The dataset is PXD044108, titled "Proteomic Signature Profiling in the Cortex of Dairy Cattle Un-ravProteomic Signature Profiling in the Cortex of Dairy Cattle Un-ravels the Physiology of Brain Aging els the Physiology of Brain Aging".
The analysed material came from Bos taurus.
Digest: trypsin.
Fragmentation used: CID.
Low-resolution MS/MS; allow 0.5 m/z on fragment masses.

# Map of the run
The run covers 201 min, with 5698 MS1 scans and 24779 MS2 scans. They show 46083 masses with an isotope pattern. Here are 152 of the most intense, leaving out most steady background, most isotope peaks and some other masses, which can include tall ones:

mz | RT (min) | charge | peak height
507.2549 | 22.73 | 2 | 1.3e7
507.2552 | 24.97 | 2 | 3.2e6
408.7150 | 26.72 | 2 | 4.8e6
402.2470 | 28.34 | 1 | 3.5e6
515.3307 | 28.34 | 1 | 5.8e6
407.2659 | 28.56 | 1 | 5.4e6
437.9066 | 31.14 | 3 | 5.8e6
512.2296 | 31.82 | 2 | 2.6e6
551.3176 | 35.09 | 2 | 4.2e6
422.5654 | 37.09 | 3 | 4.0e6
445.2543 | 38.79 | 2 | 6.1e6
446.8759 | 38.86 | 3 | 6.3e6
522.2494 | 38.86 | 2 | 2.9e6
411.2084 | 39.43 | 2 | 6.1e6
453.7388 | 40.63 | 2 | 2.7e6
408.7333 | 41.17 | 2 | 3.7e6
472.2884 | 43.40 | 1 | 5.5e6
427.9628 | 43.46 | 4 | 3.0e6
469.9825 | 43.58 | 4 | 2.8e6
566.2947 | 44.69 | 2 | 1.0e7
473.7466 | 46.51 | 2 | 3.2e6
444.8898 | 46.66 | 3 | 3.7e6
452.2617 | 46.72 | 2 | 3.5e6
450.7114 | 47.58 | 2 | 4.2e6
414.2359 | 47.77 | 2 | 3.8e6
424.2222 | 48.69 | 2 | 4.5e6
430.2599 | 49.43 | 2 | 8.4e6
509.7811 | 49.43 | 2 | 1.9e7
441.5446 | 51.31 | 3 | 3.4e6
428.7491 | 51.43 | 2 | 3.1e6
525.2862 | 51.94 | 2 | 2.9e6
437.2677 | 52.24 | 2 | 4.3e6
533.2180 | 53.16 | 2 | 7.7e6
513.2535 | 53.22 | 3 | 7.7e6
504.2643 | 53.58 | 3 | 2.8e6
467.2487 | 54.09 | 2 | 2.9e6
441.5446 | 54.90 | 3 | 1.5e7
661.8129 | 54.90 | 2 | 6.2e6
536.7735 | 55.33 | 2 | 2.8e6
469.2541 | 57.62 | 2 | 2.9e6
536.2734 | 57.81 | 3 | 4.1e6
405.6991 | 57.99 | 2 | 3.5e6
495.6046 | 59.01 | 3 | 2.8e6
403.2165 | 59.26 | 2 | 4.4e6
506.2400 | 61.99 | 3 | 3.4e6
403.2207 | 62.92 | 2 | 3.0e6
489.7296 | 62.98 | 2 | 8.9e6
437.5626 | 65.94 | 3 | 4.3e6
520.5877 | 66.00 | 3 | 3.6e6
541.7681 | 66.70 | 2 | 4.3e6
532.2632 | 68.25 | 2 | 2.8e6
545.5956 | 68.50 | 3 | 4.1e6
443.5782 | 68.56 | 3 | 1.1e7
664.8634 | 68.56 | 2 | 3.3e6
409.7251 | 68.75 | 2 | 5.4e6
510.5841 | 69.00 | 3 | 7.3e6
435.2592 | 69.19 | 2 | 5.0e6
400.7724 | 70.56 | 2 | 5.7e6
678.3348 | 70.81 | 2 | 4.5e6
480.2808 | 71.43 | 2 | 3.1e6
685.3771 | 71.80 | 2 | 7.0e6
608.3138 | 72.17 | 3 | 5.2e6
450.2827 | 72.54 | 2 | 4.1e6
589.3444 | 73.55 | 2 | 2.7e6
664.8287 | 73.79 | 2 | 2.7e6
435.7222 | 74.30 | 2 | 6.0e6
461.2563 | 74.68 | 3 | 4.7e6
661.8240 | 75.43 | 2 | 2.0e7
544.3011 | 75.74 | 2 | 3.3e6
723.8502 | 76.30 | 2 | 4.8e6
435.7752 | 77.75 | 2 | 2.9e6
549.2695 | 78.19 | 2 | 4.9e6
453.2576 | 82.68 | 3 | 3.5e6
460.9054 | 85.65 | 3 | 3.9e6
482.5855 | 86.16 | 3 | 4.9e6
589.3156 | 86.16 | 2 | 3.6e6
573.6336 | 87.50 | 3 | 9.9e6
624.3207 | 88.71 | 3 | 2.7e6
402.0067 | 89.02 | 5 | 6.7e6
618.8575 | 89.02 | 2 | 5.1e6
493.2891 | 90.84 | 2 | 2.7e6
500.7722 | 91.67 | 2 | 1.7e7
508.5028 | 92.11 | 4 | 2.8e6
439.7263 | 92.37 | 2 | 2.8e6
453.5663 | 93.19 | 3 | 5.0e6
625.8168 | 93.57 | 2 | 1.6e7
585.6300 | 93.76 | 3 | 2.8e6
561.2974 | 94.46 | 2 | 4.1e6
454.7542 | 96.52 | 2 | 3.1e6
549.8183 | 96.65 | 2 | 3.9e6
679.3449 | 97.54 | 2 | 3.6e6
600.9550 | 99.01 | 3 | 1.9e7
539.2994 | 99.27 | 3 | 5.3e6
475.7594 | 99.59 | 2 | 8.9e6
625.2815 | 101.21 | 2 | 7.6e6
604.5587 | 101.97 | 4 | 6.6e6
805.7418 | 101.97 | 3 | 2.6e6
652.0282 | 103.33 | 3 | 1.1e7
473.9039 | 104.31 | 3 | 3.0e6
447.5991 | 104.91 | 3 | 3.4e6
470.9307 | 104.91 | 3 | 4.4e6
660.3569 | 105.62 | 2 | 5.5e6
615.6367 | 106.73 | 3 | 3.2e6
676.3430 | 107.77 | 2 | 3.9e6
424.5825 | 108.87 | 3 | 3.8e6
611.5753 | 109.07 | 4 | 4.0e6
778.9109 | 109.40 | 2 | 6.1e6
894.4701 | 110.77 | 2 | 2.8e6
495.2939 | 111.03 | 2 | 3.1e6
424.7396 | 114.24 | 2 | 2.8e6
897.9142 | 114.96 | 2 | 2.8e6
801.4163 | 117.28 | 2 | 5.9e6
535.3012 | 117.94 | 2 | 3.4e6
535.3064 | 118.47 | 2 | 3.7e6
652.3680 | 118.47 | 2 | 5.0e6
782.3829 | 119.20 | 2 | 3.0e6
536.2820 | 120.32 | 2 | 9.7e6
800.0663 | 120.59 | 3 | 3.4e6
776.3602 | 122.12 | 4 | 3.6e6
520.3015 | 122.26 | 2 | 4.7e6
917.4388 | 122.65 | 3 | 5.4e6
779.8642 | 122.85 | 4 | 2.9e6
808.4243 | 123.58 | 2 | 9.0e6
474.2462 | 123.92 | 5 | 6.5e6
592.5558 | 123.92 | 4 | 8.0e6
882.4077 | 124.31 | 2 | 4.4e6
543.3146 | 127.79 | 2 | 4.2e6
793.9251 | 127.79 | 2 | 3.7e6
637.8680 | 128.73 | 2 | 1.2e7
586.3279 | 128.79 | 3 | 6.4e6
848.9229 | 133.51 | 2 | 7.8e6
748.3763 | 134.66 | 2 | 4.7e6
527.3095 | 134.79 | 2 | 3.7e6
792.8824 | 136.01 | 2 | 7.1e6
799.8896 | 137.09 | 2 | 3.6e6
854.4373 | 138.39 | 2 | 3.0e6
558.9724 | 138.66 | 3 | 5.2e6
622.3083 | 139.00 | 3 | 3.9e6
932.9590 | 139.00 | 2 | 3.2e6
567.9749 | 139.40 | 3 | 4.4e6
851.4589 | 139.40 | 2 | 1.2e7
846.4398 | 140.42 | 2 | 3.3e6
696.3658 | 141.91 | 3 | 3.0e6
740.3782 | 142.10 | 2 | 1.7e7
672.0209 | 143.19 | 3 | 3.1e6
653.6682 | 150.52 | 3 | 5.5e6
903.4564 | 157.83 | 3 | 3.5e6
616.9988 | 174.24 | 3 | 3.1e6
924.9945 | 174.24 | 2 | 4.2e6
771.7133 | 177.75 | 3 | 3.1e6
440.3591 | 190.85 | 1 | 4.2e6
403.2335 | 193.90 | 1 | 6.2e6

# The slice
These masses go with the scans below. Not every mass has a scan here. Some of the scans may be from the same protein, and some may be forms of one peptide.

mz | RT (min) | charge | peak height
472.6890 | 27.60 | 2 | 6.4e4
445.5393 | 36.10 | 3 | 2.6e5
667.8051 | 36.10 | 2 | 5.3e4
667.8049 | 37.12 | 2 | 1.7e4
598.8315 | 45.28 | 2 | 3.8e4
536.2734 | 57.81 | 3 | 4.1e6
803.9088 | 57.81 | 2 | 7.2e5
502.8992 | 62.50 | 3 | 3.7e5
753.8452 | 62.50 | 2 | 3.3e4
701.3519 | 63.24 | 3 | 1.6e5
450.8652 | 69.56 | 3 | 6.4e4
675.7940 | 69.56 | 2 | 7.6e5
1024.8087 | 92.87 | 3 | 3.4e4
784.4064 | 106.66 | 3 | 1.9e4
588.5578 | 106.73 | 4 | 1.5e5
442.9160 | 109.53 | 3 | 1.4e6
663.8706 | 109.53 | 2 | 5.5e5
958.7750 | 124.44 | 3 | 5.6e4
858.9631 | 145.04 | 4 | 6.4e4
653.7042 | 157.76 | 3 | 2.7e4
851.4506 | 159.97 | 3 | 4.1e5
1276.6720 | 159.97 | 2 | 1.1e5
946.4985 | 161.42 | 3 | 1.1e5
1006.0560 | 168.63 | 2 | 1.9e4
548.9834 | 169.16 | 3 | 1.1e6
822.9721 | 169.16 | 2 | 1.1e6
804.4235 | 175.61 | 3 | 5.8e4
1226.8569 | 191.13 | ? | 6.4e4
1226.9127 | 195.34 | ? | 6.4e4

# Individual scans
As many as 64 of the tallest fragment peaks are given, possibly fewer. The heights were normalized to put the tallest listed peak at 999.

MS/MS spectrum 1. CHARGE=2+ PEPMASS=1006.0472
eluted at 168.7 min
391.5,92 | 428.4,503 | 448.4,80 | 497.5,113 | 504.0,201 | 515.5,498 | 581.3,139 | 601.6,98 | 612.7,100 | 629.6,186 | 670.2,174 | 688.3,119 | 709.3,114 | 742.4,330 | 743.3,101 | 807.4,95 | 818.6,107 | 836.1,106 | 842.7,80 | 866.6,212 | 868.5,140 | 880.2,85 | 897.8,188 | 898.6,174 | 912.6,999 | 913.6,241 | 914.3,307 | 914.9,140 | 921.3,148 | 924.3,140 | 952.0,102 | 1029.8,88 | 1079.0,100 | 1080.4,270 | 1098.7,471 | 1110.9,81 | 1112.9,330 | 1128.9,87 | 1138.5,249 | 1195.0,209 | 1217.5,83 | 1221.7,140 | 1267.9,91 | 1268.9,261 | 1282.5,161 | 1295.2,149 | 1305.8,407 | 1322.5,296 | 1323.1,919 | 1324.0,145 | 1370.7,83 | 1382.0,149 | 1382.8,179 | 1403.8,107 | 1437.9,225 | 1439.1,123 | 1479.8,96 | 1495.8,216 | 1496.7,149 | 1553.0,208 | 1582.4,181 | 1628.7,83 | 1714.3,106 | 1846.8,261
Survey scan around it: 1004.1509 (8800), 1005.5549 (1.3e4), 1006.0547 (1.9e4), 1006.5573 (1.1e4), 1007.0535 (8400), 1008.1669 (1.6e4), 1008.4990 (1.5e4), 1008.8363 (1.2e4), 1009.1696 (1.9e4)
First choice: ALLC(cam)DDPLLSGLLNSPALK isolated at M+1 [good, 90%]
From: Fatty acid synthase (FASN, Q71SP7)
Fragment ions:
y4 428.4
y5 515.5
y6 629.6
y7 742.4
y9 912.6
y11 1112.9
y13 1323.1
y14 1437.9
y15 1553.0
b6 688.3
b10 1098.7
b12 1268.9
b13 1382.0
b14 1495.8
y5-H2O 497.5
b6-H2O 670.2
y7 isotope 743.3
y9 isotope 913.6
y13 isotope 1324.0
y14 isotope 1439.1
b14 isotope 1496.7

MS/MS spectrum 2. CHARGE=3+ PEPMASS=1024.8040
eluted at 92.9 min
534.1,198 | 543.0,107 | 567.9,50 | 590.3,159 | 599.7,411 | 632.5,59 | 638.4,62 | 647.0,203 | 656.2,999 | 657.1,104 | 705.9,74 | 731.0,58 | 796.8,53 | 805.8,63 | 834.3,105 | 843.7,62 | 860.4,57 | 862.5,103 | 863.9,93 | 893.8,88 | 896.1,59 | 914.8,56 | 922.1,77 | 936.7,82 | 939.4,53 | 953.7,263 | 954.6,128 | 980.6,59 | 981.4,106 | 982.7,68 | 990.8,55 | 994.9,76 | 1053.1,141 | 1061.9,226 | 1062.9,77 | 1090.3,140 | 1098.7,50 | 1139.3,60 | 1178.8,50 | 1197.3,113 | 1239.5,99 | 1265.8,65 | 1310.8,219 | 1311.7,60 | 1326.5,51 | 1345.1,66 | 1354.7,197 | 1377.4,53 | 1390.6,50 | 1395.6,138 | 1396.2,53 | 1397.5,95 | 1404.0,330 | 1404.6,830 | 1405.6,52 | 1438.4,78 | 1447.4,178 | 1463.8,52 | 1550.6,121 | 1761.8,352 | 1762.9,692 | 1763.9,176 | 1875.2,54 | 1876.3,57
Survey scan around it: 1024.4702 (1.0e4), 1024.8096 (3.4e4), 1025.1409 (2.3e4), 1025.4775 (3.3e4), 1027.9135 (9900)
First choice: SHTSEGTRLDIIPN(deam)SGGPGSSAGPNSTEVSC(cam) [tentative, 55%]
From: Protein NDRG1 (NDRG1, Q3SYX0), if the peptide is right
Fragment ions:
y16 1463.8
y17 1550.6
y19 1762.9
b10++ 543.0
b11++ 599.7
b12 1310.8
b15++ 805.8
b16++ 834.3
b17++ 862.5
b19++ 939.4
b22++ 1061.9
b24++ 1139.3
b26++ 1239.5
b28++ 1354.7
b29++ 1404.6
b29+++ 936.7
b12-H2O++ 647.0
b22-H2O++ 1053.1
b12 isotope 1311.7
y19 isotope 1763.9

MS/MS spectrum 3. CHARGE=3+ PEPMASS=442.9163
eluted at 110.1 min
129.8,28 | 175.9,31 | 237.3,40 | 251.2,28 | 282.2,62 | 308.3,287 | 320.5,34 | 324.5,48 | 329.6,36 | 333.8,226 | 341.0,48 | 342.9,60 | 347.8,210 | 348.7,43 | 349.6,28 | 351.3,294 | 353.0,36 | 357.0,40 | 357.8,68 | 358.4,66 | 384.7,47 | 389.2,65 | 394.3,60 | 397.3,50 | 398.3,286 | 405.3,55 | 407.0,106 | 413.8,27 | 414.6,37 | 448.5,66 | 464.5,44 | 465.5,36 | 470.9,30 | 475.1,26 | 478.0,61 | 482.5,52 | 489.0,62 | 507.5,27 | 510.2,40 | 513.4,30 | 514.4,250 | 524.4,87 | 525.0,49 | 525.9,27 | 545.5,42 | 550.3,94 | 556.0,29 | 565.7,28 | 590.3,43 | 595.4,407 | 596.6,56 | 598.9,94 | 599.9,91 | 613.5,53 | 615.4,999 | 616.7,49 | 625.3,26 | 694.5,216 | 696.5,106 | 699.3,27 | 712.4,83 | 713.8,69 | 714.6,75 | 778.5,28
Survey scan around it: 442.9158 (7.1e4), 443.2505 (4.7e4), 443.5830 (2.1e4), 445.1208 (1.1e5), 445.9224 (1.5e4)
First choice: EKIELVTYFGK [firm, 99%]
From: 2',3'-cyclic-nucleotide 3'-phosphodiesterase (CNP, P06623)
Fragment ions:
y3 351.3
y4 514.4
y5 615.4
y5++ 308.3
y6++ 357.8
b5 613.5
b6 712.4
y6-H2O 696.5
b5-H2O 595.4
b6-H2O 694.5
b6-H2O++ 347.8
b7-H2O++ 398.3
b5-H2O isotope 596.6

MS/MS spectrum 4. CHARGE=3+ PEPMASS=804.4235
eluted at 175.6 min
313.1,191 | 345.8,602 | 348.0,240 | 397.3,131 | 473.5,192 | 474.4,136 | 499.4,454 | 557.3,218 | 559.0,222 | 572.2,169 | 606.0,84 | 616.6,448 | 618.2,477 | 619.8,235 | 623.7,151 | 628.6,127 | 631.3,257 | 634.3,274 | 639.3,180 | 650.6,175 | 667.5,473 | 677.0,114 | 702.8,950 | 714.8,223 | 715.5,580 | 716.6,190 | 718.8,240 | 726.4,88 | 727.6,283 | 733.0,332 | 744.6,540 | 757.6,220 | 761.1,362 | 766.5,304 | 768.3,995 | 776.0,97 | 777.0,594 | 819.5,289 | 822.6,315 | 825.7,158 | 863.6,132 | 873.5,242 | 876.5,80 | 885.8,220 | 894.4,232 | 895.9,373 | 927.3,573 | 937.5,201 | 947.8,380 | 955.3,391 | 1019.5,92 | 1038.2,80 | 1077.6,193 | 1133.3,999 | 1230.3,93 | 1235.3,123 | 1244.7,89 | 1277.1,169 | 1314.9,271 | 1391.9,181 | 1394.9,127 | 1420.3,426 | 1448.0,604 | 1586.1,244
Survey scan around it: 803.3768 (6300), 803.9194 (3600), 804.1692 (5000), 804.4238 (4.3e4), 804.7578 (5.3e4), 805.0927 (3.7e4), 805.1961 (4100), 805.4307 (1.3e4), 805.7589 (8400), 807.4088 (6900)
First choice: AGTTPYVQAFDSLLAGPVAEYLK [tentative, 60%]
From: Adenylyl cyclase-associated protein 1 (CAP1, Q3SYV4), if the peptide is right
Fragment ions:
y7 819.5
y8 876.5
y9 947.8
y12++ 631.3
b7++ 345.8
b12++ 619.8
b14++ 733.0
b15++ 768.3
b22++ 1133.3
b4-H2O 313.1
b10-NH3 1019.5
b13-H2O++ 667.5

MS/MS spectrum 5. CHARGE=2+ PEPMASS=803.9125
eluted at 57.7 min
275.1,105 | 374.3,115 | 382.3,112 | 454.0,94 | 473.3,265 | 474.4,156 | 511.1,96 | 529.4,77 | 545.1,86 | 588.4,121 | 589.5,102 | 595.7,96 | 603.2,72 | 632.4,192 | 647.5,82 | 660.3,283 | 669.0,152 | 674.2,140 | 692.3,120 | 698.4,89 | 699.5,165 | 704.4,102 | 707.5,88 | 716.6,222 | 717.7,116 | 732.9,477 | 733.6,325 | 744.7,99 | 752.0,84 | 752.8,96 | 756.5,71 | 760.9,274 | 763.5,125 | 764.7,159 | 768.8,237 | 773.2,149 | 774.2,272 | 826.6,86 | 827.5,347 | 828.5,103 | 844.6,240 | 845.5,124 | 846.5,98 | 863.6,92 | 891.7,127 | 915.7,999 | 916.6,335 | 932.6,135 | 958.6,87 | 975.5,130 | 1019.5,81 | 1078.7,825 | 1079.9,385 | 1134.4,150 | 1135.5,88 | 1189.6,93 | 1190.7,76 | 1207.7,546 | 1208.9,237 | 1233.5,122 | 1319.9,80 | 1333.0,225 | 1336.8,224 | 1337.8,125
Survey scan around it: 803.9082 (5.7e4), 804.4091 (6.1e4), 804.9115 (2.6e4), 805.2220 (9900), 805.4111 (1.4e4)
First choice: AAGAEEYAQQDVVKK [firm, 99%]
From: 2',3'-cyclic-nucleotide 3'-phosphodiesterase (CNP, P06623)
Fragment ions:
y2 275.1
y3 374.3
y4 473.3
y5 588.4
y6 716.6
y7 844.6
y8 915.7
y9 1078.7
y10 1207.7
y11 1336.8
y11++ 669.0
y13++ 732.9
y14++ 768.8
b6 529.4
b7 692.3
b8 763.5
b10 1019.5
b11 1134.4
b12 1233.5
y6-H2O 698.4
y6-NH3 699.5
y7-H2O 826.6
y7-NH3 827.5
b5-H2O 382.3
y6 isotope 717.7
y7-NH3 isotope 828.5
y7 isotope 845.5
y8 isotope 916.6
y9 isotope 1079.9
b11 isotope 1135.5
y10 isotope 1208.9
y11 isotope 1337.8

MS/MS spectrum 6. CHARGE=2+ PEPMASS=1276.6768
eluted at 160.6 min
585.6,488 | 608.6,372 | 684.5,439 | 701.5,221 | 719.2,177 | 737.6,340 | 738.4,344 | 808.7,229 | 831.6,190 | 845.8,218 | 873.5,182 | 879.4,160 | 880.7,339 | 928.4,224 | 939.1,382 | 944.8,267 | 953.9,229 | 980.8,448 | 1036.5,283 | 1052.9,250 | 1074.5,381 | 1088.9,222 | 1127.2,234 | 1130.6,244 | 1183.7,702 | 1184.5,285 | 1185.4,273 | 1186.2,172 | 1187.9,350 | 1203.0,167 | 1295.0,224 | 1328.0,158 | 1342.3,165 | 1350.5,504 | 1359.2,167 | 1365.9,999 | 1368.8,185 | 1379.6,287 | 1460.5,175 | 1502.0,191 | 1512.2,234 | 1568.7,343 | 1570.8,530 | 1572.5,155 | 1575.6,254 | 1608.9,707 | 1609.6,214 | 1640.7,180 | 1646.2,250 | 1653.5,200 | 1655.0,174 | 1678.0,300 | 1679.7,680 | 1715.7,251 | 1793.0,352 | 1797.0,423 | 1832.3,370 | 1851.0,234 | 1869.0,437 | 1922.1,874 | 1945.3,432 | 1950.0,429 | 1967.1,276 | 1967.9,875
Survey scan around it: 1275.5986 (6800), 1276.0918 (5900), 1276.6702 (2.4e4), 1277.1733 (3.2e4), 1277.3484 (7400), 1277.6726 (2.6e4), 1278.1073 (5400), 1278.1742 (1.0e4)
First choice: LEQLFELADQYQYQVVLVEPK [good, 90%]
From: 2',3'-cyclic-nucleotide 3'-phosphodiesterase (CNP, P06623)
Fragment ions:
y5 585.6
y6 684.5
y9 1074.5
y10 1203.0
y11 1365.9
y13 1608.9
y14 1679.7
y15 1793.0
y16 1922.1
b7 873.5
b8 944.8
b11 1350.5
b15 1869.0
b16 1967.9
y14-H2O++ 831.6
b15-H2O 1851.0
b16-H2O 1950.0

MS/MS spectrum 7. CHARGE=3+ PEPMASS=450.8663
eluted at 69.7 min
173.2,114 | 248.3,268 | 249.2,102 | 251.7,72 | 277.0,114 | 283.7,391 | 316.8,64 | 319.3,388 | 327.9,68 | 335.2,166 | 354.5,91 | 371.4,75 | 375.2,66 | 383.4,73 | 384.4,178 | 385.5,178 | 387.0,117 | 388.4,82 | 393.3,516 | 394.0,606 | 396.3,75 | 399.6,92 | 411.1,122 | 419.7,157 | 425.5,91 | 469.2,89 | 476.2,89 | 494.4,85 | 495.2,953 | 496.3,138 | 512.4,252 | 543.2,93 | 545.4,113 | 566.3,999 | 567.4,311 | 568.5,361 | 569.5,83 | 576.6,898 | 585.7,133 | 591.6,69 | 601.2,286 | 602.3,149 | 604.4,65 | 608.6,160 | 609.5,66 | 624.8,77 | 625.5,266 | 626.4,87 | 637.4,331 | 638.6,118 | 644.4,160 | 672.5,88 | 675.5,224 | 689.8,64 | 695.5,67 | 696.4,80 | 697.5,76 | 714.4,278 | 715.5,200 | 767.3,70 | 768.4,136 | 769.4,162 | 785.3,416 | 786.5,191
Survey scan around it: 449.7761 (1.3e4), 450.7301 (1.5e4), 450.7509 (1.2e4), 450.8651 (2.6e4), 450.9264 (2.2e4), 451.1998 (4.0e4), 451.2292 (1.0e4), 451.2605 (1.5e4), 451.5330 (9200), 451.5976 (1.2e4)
First choice: QLDEDLAAC(cam)C(cam)R [firm, 99%]
From: 2',3'-cyclic-nucleotide 3'-phosphodiesterase (CNP, P06623)
Fragment ions:
y2 335.2
y3 495.2
y3++ 248.3
y4 566.3
y4++ 283.7
y5 637.4
y5++ 319.3
b5 601.2
b6 714.4
b7 785.3
b7++ 393.3
y3 isotope 496.3
y4 isotope 567.4
b5 isotope 602.3
y5 isotope 638.6

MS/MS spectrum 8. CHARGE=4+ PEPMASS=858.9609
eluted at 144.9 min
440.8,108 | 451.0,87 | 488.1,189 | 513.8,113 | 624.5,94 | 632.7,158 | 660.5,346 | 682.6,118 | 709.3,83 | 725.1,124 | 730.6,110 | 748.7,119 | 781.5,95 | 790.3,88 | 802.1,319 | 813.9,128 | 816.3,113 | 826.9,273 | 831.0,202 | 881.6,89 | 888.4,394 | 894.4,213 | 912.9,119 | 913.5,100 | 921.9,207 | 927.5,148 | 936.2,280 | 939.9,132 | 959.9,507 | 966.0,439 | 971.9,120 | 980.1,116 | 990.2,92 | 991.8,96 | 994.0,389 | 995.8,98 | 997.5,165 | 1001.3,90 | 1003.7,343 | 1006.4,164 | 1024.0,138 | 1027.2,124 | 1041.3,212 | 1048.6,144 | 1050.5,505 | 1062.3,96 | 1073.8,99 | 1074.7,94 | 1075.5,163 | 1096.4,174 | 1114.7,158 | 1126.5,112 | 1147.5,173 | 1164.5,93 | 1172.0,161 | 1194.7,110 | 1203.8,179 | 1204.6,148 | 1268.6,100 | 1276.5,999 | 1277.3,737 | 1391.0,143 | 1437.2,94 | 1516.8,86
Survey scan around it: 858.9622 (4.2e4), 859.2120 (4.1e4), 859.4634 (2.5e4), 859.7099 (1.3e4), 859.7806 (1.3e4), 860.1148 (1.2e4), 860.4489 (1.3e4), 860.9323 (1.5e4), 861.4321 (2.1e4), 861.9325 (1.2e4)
First choice: IPTLLNTQPLLELDYTATDRHPQ(deam)ALEAAQAK [tentative, 45%]; IPTLLNTQPLLELDYTATDR(cit)HPQALEAAQAK [speculative, 30%]; IPTLLNTQPLLELDYTATDRHPQALEAAQ(deam)AK [speculative, 10%]; IPTLLNTQPLLELDYTATDRHPQALEAAQAK isolated at M+1 [speculative, 5%]
From: Fatty acid synthase (FASN, Q71SP7)
Fragment ions under the best match:
y5 488.1
y7 730.6
y11 1164.5
y18++ 994.0
y19++ 1050.5
y21++ 1172.0
y23++ 1276.5
y24+++ 894.4
y26+++ 966.0
y27+++ 1003.7
b8 881.6
b21++ 1203.8
b27+++ 1006.4
b30+++ 1096.4
y11-NH3 1147.5
b21-H2O++ 1194.7
y21+++ or b14++ 781.5
b16++ or y9-NH3 913.5

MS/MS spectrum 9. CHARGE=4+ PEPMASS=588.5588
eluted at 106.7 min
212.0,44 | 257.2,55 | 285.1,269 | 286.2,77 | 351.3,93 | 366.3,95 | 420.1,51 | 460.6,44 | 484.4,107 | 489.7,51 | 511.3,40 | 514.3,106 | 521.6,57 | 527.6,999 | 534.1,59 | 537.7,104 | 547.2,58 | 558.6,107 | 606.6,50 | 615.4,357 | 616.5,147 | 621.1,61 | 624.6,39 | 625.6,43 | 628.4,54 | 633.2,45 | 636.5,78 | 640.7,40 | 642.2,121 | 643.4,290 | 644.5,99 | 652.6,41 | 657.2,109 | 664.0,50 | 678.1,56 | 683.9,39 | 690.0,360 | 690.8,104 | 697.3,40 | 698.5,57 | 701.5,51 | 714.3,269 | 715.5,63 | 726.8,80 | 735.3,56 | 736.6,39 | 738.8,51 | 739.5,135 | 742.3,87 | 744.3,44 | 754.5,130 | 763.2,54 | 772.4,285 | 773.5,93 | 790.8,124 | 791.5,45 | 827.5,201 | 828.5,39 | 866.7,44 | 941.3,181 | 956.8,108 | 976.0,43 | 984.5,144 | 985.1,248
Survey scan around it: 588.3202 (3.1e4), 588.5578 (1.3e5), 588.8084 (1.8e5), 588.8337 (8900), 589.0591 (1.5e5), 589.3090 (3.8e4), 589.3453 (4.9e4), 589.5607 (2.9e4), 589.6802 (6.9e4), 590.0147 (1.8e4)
Relative to scan 3, this peptide measures about 1024.48 Da heavier. Shared peaks include scan 3's y3, y4 and y5.
First choice: HFVSGDEPREKIELVTYFGK [firm, 99%]
From: 2',3'-cyclic-nucleotide 3'-phosphodiesterase (CNP, P06623)
Fragment ions:
y3 351.3
y4 514.3
y5 615.4
y6 714.3
y7 827.5
y8 956.8
y11++ 664.0
y12++ 742.3
y13++ 790.8
y13+++ 527.6
y16++ 941.3
y17++ 984.5
y18+++ 690.0
b2 285.1
b6 643.4
b7 772.4
b11++ 642.2
b12++ 698.5
b3-H2O 366.3
a2 257.2
y5 isotope 616.5
b6 isotope 644.5
b7 isotope 773.5
y7 isotope 828.5

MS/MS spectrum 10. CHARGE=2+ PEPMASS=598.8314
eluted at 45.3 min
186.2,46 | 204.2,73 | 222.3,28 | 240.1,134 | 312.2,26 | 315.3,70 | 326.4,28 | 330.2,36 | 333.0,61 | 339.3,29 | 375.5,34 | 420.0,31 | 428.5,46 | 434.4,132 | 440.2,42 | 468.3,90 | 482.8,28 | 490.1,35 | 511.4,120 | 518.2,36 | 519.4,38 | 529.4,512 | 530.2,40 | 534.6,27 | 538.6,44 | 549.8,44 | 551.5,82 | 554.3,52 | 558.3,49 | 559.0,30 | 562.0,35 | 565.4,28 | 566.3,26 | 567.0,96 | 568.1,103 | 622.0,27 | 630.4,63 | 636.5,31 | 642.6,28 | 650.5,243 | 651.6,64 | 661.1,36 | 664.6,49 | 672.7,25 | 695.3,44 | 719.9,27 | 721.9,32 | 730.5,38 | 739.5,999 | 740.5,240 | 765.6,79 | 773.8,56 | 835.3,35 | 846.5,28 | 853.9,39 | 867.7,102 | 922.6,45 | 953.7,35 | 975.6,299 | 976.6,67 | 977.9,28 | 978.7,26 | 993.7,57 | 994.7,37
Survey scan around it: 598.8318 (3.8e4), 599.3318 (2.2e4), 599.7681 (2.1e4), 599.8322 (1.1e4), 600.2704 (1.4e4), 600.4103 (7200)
First choice: EAEKPIPVEGK [firm, 99%]
From: Reticulon (RTN1, E1BP30)
Fragment ions:
y2 204.2
y5 529.4
y7 739.5
y8 867.7
y8++ 434.4
b3 330.2
b7 765.6
b9 993.7
y2-H2O 186.2
y3-H2O 315.3
y5-H2O 511.4
b3-H2O 312.2
b4-H2O 440.2
b6-H2O 650.5
b8-H2O 846.5
b9-H2O 975.6
y7 isotope 740.5
b9 isotope 994.7

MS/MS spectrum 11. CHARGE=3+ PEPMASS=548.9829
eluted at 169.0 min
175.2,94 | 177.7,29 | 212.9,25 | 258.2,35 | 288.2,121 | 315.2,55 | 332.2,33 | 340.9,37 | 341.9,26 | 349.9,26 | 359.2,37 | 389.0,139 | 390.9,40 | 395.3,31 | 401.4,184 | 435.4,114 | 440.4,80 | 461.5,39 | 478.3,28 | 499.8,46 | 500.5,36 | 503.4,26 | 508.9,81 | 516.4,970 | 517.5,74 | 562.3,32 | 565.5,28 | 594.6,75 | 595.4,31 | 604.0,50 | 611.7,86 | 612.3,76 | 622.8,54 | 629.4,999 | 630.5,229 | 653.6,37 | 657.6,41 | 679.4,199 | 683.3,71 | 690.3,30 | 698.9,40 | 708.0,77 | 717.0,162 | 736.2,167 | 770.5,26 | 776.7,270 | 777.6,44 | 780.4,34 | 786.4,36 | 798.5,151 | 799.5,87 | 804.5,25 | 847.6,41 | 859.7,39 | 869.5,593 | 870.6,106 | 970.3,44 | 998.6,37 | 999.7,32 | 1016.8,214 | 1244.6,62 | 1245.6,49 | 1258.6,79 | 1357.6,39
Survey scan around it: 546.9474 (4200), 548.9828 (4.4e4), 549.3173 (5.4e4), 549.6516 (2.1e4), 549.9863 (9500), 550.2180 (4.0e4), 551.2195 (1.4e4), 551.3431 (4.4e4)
First choice: IVQVTAADAFLDLIR [firm, 99%]
From: Excitatory amino acid transporter 1 (SLC1A3, P46411)
Fragment ions:
y1 175.2
y2 288.2
y3 401.4
y4 516.4
y5 629.4
y5++ 315.2
y6 776.7
y6++ 389.0
y7 847.6
y13++ 717.0
b4 440.4
b7 683.3
b8 798.5
b9 869.5
b9++ 435.4
b10 1016.8
b11++ 565.5
b12 1244.6
b13++ 679.4
b14++ 736.2
b8-H2O++ 390.9
b10-H2O 998.6
y5 isotope 630.5
y6 isotope 777.6
b8 isotope 799.5
b9 isotope 870.6
b12 isotope 1245.6

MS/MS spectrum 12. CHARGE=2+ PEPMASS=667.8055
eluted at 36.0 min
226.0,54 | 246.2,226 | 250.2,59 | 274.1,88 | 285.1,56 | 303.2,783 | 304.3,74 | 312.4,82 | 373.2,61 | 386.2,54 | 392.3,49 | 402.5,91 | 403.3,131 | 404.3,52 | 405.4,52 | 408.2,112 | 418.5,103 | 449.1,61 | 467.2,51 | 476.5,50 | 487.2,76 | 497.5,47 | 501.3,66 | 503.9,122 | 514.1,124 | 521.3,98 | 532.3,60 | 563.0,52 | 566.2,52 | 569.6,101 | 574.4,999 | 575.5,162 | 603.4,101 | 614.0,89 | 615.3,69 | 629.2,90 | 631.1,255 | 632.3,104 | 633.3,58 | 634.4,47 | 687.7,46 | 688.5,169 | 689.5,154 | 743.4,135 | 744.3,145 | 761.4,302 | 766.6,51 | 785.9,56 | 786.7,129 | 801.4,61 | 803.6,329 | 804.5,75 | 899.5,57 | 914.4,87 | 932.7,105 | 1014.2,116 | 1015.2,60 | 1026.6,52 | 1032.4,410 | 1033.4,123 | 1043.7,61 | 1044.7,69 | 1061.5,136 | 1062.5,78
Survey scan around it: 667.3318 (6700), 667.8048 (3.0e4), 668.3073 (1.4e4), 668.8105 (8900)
First choice: C(cam)IEENN(deam)GVDKR [good, 95%]
From: Excitatory amino acid transporter 1 (SLC1A3, P46411) (or a close relative)
Fragment ions:
y2 303.2
y3 418.5
y5 574.4
y7 803.6
y7++ 402.5
y8 932.7
y9 1061.5
b2 274.1
b3 403.3
b4 532.3
b6 761.4
b9 1032.4
y9-H2O 1043.7
y9-NH3 1044.7
b6-H2O 743.4
b6-NH3 744.3
b7-NH3 801.4
b8-H2O 899.5
a2 246.2
y5 isotope 575.5
y7 isotope 804.5
b9 isotope 1033.4
y9 isotope 1062.5

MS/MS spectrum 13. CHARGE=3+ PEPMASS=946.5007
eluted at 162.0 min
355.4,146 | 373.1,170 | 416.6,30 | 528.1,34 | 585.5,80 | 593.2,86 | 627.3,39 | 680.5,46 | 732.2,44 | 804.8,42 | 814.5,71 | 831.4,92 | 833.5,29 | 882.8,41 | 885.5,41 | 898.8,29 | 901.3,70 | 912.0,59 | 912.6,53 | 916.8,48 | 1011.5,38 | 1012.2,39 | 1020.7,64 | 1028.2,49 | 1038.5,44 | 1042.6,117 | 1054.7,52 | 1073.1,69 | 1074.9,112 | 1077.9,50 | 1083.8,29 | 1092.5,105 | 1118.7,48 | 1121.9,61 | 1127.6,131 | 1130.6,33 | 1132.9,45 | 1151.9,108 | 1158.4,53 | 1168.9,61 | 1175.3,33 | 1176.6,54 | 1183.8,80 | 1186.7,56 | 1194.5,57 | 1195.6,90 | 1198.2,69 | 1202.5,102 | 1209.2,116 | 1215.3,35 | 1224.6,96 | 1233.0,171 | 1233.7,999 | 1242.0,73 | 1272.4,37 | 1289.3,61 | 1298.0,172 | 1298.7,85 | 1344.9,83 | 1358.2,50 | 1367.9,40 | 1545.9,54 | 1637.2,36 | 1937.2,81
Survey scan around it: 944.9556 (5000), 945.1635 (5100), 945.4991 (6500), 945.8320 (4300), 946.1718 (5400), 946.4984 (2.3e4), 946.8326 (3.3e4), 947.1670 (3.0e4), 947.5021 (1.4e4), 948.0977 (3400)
First choice: ERLEQLFELADQYQYQVVLVEPK [firm, 99%]
From: 2',3'-cyclic-nucleotide 3'-phosphodiesterase (CNP, P06623)
Fragment ions:
y3 373.1
y5 585.5
y9 1074.9
b7 916.8
b11 1344.9
b14++ 882.8
b16++ 1028.2
b17++ 1077.9
b19++ 1183.8
b20++ 1233.0
b21++ 1298.0
y3-H2O 355.4

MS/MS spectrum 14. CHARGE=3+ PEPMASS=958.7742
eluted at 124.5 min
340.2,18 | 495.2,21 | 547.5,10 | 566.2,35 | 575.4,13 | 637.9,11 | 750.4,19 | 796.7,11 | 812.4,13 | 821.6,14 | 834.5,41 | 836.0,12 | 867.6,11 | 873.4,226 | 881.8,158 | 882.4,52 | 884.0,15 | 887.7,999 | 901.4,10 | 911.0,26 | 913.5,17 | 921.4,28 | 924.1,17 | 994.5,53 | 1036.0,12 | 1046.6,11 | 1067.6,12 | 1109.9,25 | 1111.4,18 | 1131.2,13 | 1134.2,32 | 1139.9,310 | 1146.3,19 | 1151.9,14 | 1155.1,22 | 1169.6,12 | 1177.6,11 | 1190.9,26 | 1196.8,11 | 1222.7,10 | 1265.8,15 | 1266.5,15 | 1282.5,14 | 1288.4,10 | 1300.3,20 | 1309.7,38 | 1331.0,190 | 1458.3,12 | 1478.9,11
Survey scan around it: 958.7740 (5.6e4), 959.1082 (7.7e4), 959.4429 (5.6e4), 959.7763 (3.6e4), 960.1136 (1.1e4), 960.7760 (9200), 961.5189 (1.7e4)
First choice: ITPGAR(cit)GSFSEEYKQLDEDLAAC(cam)C(cam)R [tentative, 45%]; ITPGARGSFSEEYKQ(deam)LDEDLAAC(cam)C(cam)R [tentative, 40%]
Too few site-determining ions to place the modification firmly.
From: 2',3'-cyclic-nucleotide 3'-phosphodiesterase (CNP, P06623)
Fragment ions under the best match:
y3 495.2
y4 566.2
y8 994.5
y19++ 1139.9
y23++ 1331.0
y23+++ 887.7
y24+++ 921.4
b21++ 1155.1
b22++ 1190.9
y23-H2O+++ 881.8

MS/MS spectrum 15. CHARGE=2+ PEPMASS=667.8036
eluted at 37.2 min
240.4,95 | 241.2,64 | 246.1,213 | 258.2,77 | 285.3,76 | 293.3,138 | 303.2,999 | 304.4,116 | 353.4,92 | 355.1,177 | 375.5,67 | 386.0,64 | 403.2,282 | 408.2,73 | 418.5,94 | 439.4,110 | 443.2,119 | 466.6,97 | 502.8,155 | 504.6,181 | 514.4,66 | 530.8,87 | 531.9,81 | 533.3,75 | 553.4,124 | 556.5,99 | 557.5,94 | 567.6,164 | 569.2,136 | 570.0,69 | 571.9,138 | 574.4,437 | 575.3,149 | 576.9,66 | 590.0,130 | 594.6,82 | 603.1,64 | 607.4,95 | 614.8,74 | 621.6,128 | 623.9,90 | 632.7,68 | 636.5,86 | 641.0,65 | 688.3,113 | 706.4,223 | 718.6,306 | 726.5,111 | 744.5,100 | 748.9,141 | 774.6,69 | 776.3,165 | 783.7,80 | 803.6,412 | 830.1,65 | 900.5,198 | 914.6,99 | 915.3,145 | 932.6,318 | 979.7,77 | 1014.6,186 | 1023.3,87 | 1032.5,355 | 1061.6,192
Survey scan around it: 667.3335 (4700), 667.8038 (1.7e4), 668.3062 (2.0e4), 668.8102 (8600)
The same precursor as scan 12. The peaks in common include that scan's b3, b9, y2, y3, y5, y7, y8 and y9.
First choice: C(cam)IEENN(deam)GVDKR [fair, 80%]; C(cam)LEEN(deam)NGVDKR [speculative, 10%]; C(cam)IEEN(deam)NGVDKR [speculative, 5%]
From: Excitatory amino acid transporter 1 (SLC1A3, P46411) (or a close relative)
Fragment ions under the best match:
y2 303.2
y3 418.5
y5 574.4
y7 803.6
y8 932.6
y9 1061.6
b3 403.2
b9 1032.5
y2-H2O 285.3
b4-H2O 514.4
b8-NH3 900.5
a2 246.1
y5 isotope 575.3

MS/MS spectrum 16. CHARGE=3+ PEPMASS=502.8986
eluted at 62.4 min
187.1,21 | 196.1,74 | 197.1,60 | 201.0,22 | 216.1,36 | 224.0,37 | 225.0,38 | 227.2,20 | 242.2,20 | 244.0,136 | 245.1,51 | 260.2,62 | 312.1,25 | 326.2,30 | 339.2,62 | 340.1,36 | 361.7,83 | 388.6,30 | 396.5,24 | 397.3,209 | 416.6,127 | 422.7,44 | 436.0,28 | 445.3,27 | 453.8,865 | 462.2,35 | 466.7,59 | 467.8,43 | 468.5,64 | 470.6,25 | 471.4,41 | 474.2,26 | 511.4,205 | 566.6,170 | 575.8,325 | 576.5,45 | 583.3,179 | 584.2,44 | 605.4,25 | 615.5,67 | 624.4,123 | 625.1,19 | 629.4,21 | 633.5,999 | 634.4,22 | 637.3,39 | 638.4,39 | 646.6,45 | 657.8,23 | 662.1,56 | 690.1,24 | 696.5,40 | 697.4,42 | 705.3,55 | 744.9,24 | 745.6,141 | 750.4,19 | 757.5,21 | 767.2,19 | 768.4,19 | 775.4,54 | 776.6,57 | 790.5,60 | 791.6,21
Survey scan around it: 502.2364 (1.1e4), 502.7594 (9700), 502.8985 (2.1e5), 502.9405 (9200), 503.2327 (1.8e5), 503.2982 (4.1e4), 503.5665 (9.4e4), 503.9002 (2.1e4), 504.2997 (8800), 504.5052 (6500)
First choice: QLDEDLAAC(cam)C(cam)RR [firm, 99%]
From: 2',3'-cyclic-nucleotide 3'-phosphodiesterase (CNP, P06623)
Fragment ions:
y5++ 361.7
y6++ 397.3
y7++ 453.8
y8++ 511.4
y9++ 575.8
y10++ 633.5
b2 242.2
y10-H2O++ 624.4
y10-H2O+++ 416.6
b5-H2O 583.3

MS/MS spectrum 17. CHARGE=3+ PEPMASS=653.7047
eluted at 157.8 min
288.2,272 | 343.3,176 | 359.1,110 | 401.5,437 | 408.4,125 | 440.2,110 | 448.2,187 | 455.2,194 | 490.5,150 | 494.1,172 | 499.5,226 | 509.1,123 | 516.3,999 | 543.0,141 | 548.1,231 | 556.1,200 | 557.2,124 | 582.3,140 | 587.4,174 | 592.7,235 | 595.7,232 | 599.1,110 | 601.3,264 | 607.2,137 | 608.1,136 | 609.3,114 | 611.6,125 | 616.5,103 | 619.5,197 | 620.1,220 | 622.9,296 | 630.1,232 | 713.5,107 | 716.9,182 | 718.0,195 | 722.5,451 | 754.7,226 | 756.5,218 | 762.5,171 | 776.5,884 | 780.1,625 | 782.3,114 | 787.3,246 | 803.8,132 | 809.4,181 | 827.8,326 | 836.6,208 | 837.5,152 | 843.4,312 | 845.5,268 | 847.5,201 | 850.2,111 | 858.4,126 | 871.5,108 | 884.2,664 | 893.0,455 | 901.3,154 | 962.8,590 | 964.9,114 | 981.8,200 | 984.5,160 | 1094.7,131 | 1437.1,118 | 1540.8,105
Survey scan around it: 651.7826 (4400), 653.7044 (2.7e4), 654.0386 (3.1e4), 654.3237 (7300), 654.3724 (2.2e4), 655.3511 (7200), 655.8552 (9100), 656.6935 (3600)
Compared with scan 11, this peptide measures about 314.17 Da heavier. Recurring here: scan 11's y2, y3, y4, y6, y7 and y13++. Moved by the same mass, divided by the ion's charge: scan 11's b9++ to 592.7 (b12++ here), b11++ to 722.5 (b14++ here), b13++ to 836.6 (b16++ here), b14++ to 893.0 (b17++ here).
First choice: EGKIVQVTAADAFLDLIR [firm, 99%]
From: Excitatory amino acid transporter 1 (SLC1A3, P46411)
Fragment ions:
y2 288.2
y3 401.5
y4 516.3
y6 776.5
y7 847.5
y8 962.8
y13++ 716.9
b10++ 499.5
b12++ 592.7
b14++ 722.5
b15++ 780.1
b16++ 836.6
b17++ 893.0
b10-H2O++ 490.5
b14-H2O++ 713.5
b15-H2O 1540.8
b17-H2O++ 884.2

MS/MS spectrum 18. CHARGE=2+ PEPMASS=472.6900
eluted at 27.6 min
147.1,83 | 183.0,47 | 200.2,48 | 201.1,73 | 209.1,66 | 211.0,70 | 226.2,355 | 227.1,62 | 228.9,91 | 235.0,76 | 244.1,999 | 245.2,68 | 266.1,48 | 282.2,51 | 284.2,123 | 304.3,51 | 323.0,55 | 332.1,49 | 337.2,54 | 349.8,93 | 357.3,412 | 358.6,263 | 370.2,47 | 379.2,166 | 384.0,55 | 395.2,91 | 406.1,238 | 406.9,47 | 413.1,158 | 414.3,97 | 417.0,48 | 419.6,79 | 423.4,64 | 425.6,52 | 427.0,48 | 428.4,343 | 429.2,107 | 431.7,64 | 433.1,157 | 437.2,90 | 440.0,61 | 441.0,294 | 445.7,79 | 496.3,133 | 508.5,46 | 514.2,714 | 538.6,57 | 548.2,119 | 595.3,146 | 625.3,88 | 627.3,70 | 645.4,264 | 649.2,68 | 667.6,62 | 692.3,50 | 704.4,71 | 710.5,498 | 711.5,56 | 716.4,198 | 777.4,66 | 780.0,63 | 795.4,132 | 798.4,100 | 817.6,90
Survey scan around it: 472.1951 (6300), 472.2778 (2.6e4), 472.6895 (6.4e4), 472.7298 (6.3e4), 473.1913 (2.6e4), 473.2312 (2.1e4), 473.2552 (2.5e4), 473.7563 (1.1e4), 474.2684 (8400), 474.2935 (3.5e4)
First choice: SM(ox)DSETKM [firm, 99%]
From: Excitatory amino acid transporter 1 (SLC1A3, P46411)
Fragment ions:
y3 379.2
y5 595.3
y6 710.5
b2 235.0
b4 437.2
b7 795.4
y6-H2O 692.3
b3-H2O 332.1
b5-H2O 548.2
b6-H2O 649.2
b7-H2O 777.4
y6 isotope 711.5

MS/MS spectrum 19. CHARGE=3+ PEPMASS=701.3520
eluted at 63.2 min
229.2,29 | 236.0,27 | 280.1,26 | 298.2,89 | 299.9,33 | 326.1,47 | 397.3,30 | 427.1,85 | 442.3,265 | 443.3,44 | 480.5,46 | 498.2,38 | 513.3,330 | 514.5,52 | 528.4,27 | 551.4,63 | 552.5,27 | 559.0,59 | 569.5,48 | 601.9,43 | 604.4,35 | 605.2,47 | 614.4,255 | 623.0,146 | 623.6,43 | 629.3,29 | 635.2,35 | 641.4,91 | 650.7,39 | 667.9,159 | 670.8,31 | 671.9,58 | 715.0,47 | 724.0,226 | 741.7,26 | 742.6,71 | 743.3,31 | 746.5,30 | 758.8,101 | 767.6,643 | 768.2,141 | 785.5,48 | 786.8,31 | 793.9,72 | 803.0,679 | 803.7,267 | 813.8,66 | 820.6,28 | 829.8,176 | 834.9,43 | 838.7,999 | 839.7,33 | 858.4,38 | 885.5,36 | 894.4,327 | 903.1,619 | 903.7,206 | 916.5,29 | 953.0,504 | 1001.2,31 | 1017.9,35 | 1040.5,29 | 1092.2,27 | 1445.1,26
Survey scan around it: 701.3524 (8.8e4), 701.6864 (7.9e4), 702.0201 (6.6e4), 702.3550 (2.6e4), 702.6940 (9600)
First choice: TPVEAASSDQSSEATKAPGLR [firm, 99%]
From: Reticulon (RTN1, E1BP30)
Fragment ions:
y4 442.3
y5 513.3
y6 641.4
y7 742.6
y11++ 559.0
y12++ 623.0
y14++ 724.0
y15++ 767.6
y16++ 803.0
y17++ 838.7
y18++ 903.1
y20++ 1001.2
y20+++ 667.9
b3 298.2
b4 427.1
b5 498.2
b9 858.4
y16-H2O++ 793.9
b3-H2O 280.1
b11-H2O++ 528.4
y15-H2O++ or y15-NH3++ 758.8
y17-H2O++ or y17-NH3++ 829.8
y4 isotope 443.3
y5 isotope 514.5

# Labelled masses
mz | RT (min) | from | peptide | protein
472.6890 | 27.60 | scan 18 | SM(ox)DSETKM | SLC1A3
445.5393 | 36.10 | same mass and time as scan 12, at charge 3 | C(cam)IEENN(deam)GVDKR | SLC1A3 (or a close relative)
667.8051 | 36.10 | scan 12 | C(cam)IEENN(deam)GVDKR | SLC1A3 (or a close relative)
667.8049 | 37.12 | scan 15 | C(cam)IEENN(deam)GVDKR (site uncertain) | SLC1A3 (or a close relative)
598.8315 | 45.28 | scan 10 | EAEKPIPVEGK | RTN1
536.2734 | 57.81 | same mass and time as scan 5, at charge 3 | AAGAEEYAQQDVVKK | CNP
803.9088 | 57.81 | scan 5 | AAGAEEYAQQDVVKK | CNP
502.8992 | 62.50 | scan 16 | QLDEDLAAC(cam)C(cam)RR | CNP
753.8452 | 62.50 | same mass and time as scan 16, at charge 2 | QLDEDLAAC(cam)C(cam)RR | CNP
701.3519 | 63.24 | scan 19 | TPVEAASSDQSSEATKAPGLR | RTN1
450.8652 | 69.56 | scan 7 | QLDEDLAAC(cam)C(cam)R | CNP
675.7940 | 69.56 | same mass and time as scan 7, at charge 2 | QLDEDLAAC(cam)C(cam)R | CNP
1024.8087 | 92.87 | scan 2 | SHTSEGTRLDIIPN(deam)SGGPGSSAGPNSTEVSC(cam) (uncertain) | NDRG1, if the peptide is right
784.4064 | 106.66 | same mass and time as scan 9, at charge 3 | HFVSGDEPREKIELVTYFGK | CNP
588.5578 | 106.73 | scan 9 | HFVSGDEPREKIELVTYFGK | CNP
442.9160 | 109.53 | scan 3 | EKIELVTYFGK | CNP
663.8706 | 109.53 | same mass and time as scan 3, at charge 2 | EKIELVTYFGK | CNP
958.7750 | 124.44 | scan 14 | ITPGAR(cit)GSFSEEYKQLDEDLAAC(cam)C(cam)R (site uncertain) | CNP
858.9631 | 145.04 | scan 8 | IPTLLNTQPLLELDYTATDRHPQ(deam)ALEAAQAK (modification uncertain) | FASN
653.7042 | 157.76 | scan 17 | EGKIVQVTAADAFLDLIR | SLC1A3
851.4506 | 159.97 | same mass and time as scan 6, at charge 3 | LEQLFELADQYQYQVVLVEPK | CNP
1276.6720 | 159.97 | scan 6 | LEQLFELADQYQYQVVLVEPK | CNP
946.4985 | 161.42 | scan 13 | ERLEQLFELADQYQYQVVLVEPK | CNP
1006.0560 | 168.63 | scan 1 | ALLC(cam)DDPLLSGLLNSPALK isolated at M+1 | FASN
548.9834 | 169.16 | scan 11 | IVQVTAADAFLDLIR | SLC1A3
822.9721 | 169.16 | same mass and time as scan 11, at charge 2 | IVQVTAADAFLDLIR | SLC1A3
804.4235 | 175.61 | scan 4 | AGTTPYVQAFDSLLAGPVAEYLK (uncertain) | CAP1, if the peptide is right
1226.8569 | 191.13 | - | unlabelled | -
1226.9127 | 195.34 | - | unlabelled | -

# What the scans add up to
- Scans 1 and 8: 2 peptides of Fatty acid synthase (FASN, Q71SP7). These scans cover residues 1211-1229 and 1258-1288 of its 2513 residues.
- Scans 3, 5, 6, 7, 9, 13, 14 and 16: 8 peptides of 2',3'-cyclic-nucleotide 3'-phosphodiesterase (CNP, P06623). These scans cover residues 68-93, 108-130, 204-223 and 241-255 of its 400 residues.
- Scans 10 and 19: 2 peptides of Reticulon (RTN1, E1BP30). These scans cover residues 238-248 and 553-573 of its 776 residues.
- Scans 11, 12, 15, 17 and 18: 4 peptides of Excitatory amino acid transporter 1 (SLC1A3, P46411). These scans cover residues 158-175, 375-385 and 535-542 of its 542 residues. 1 of the peptides could also come from a close relative.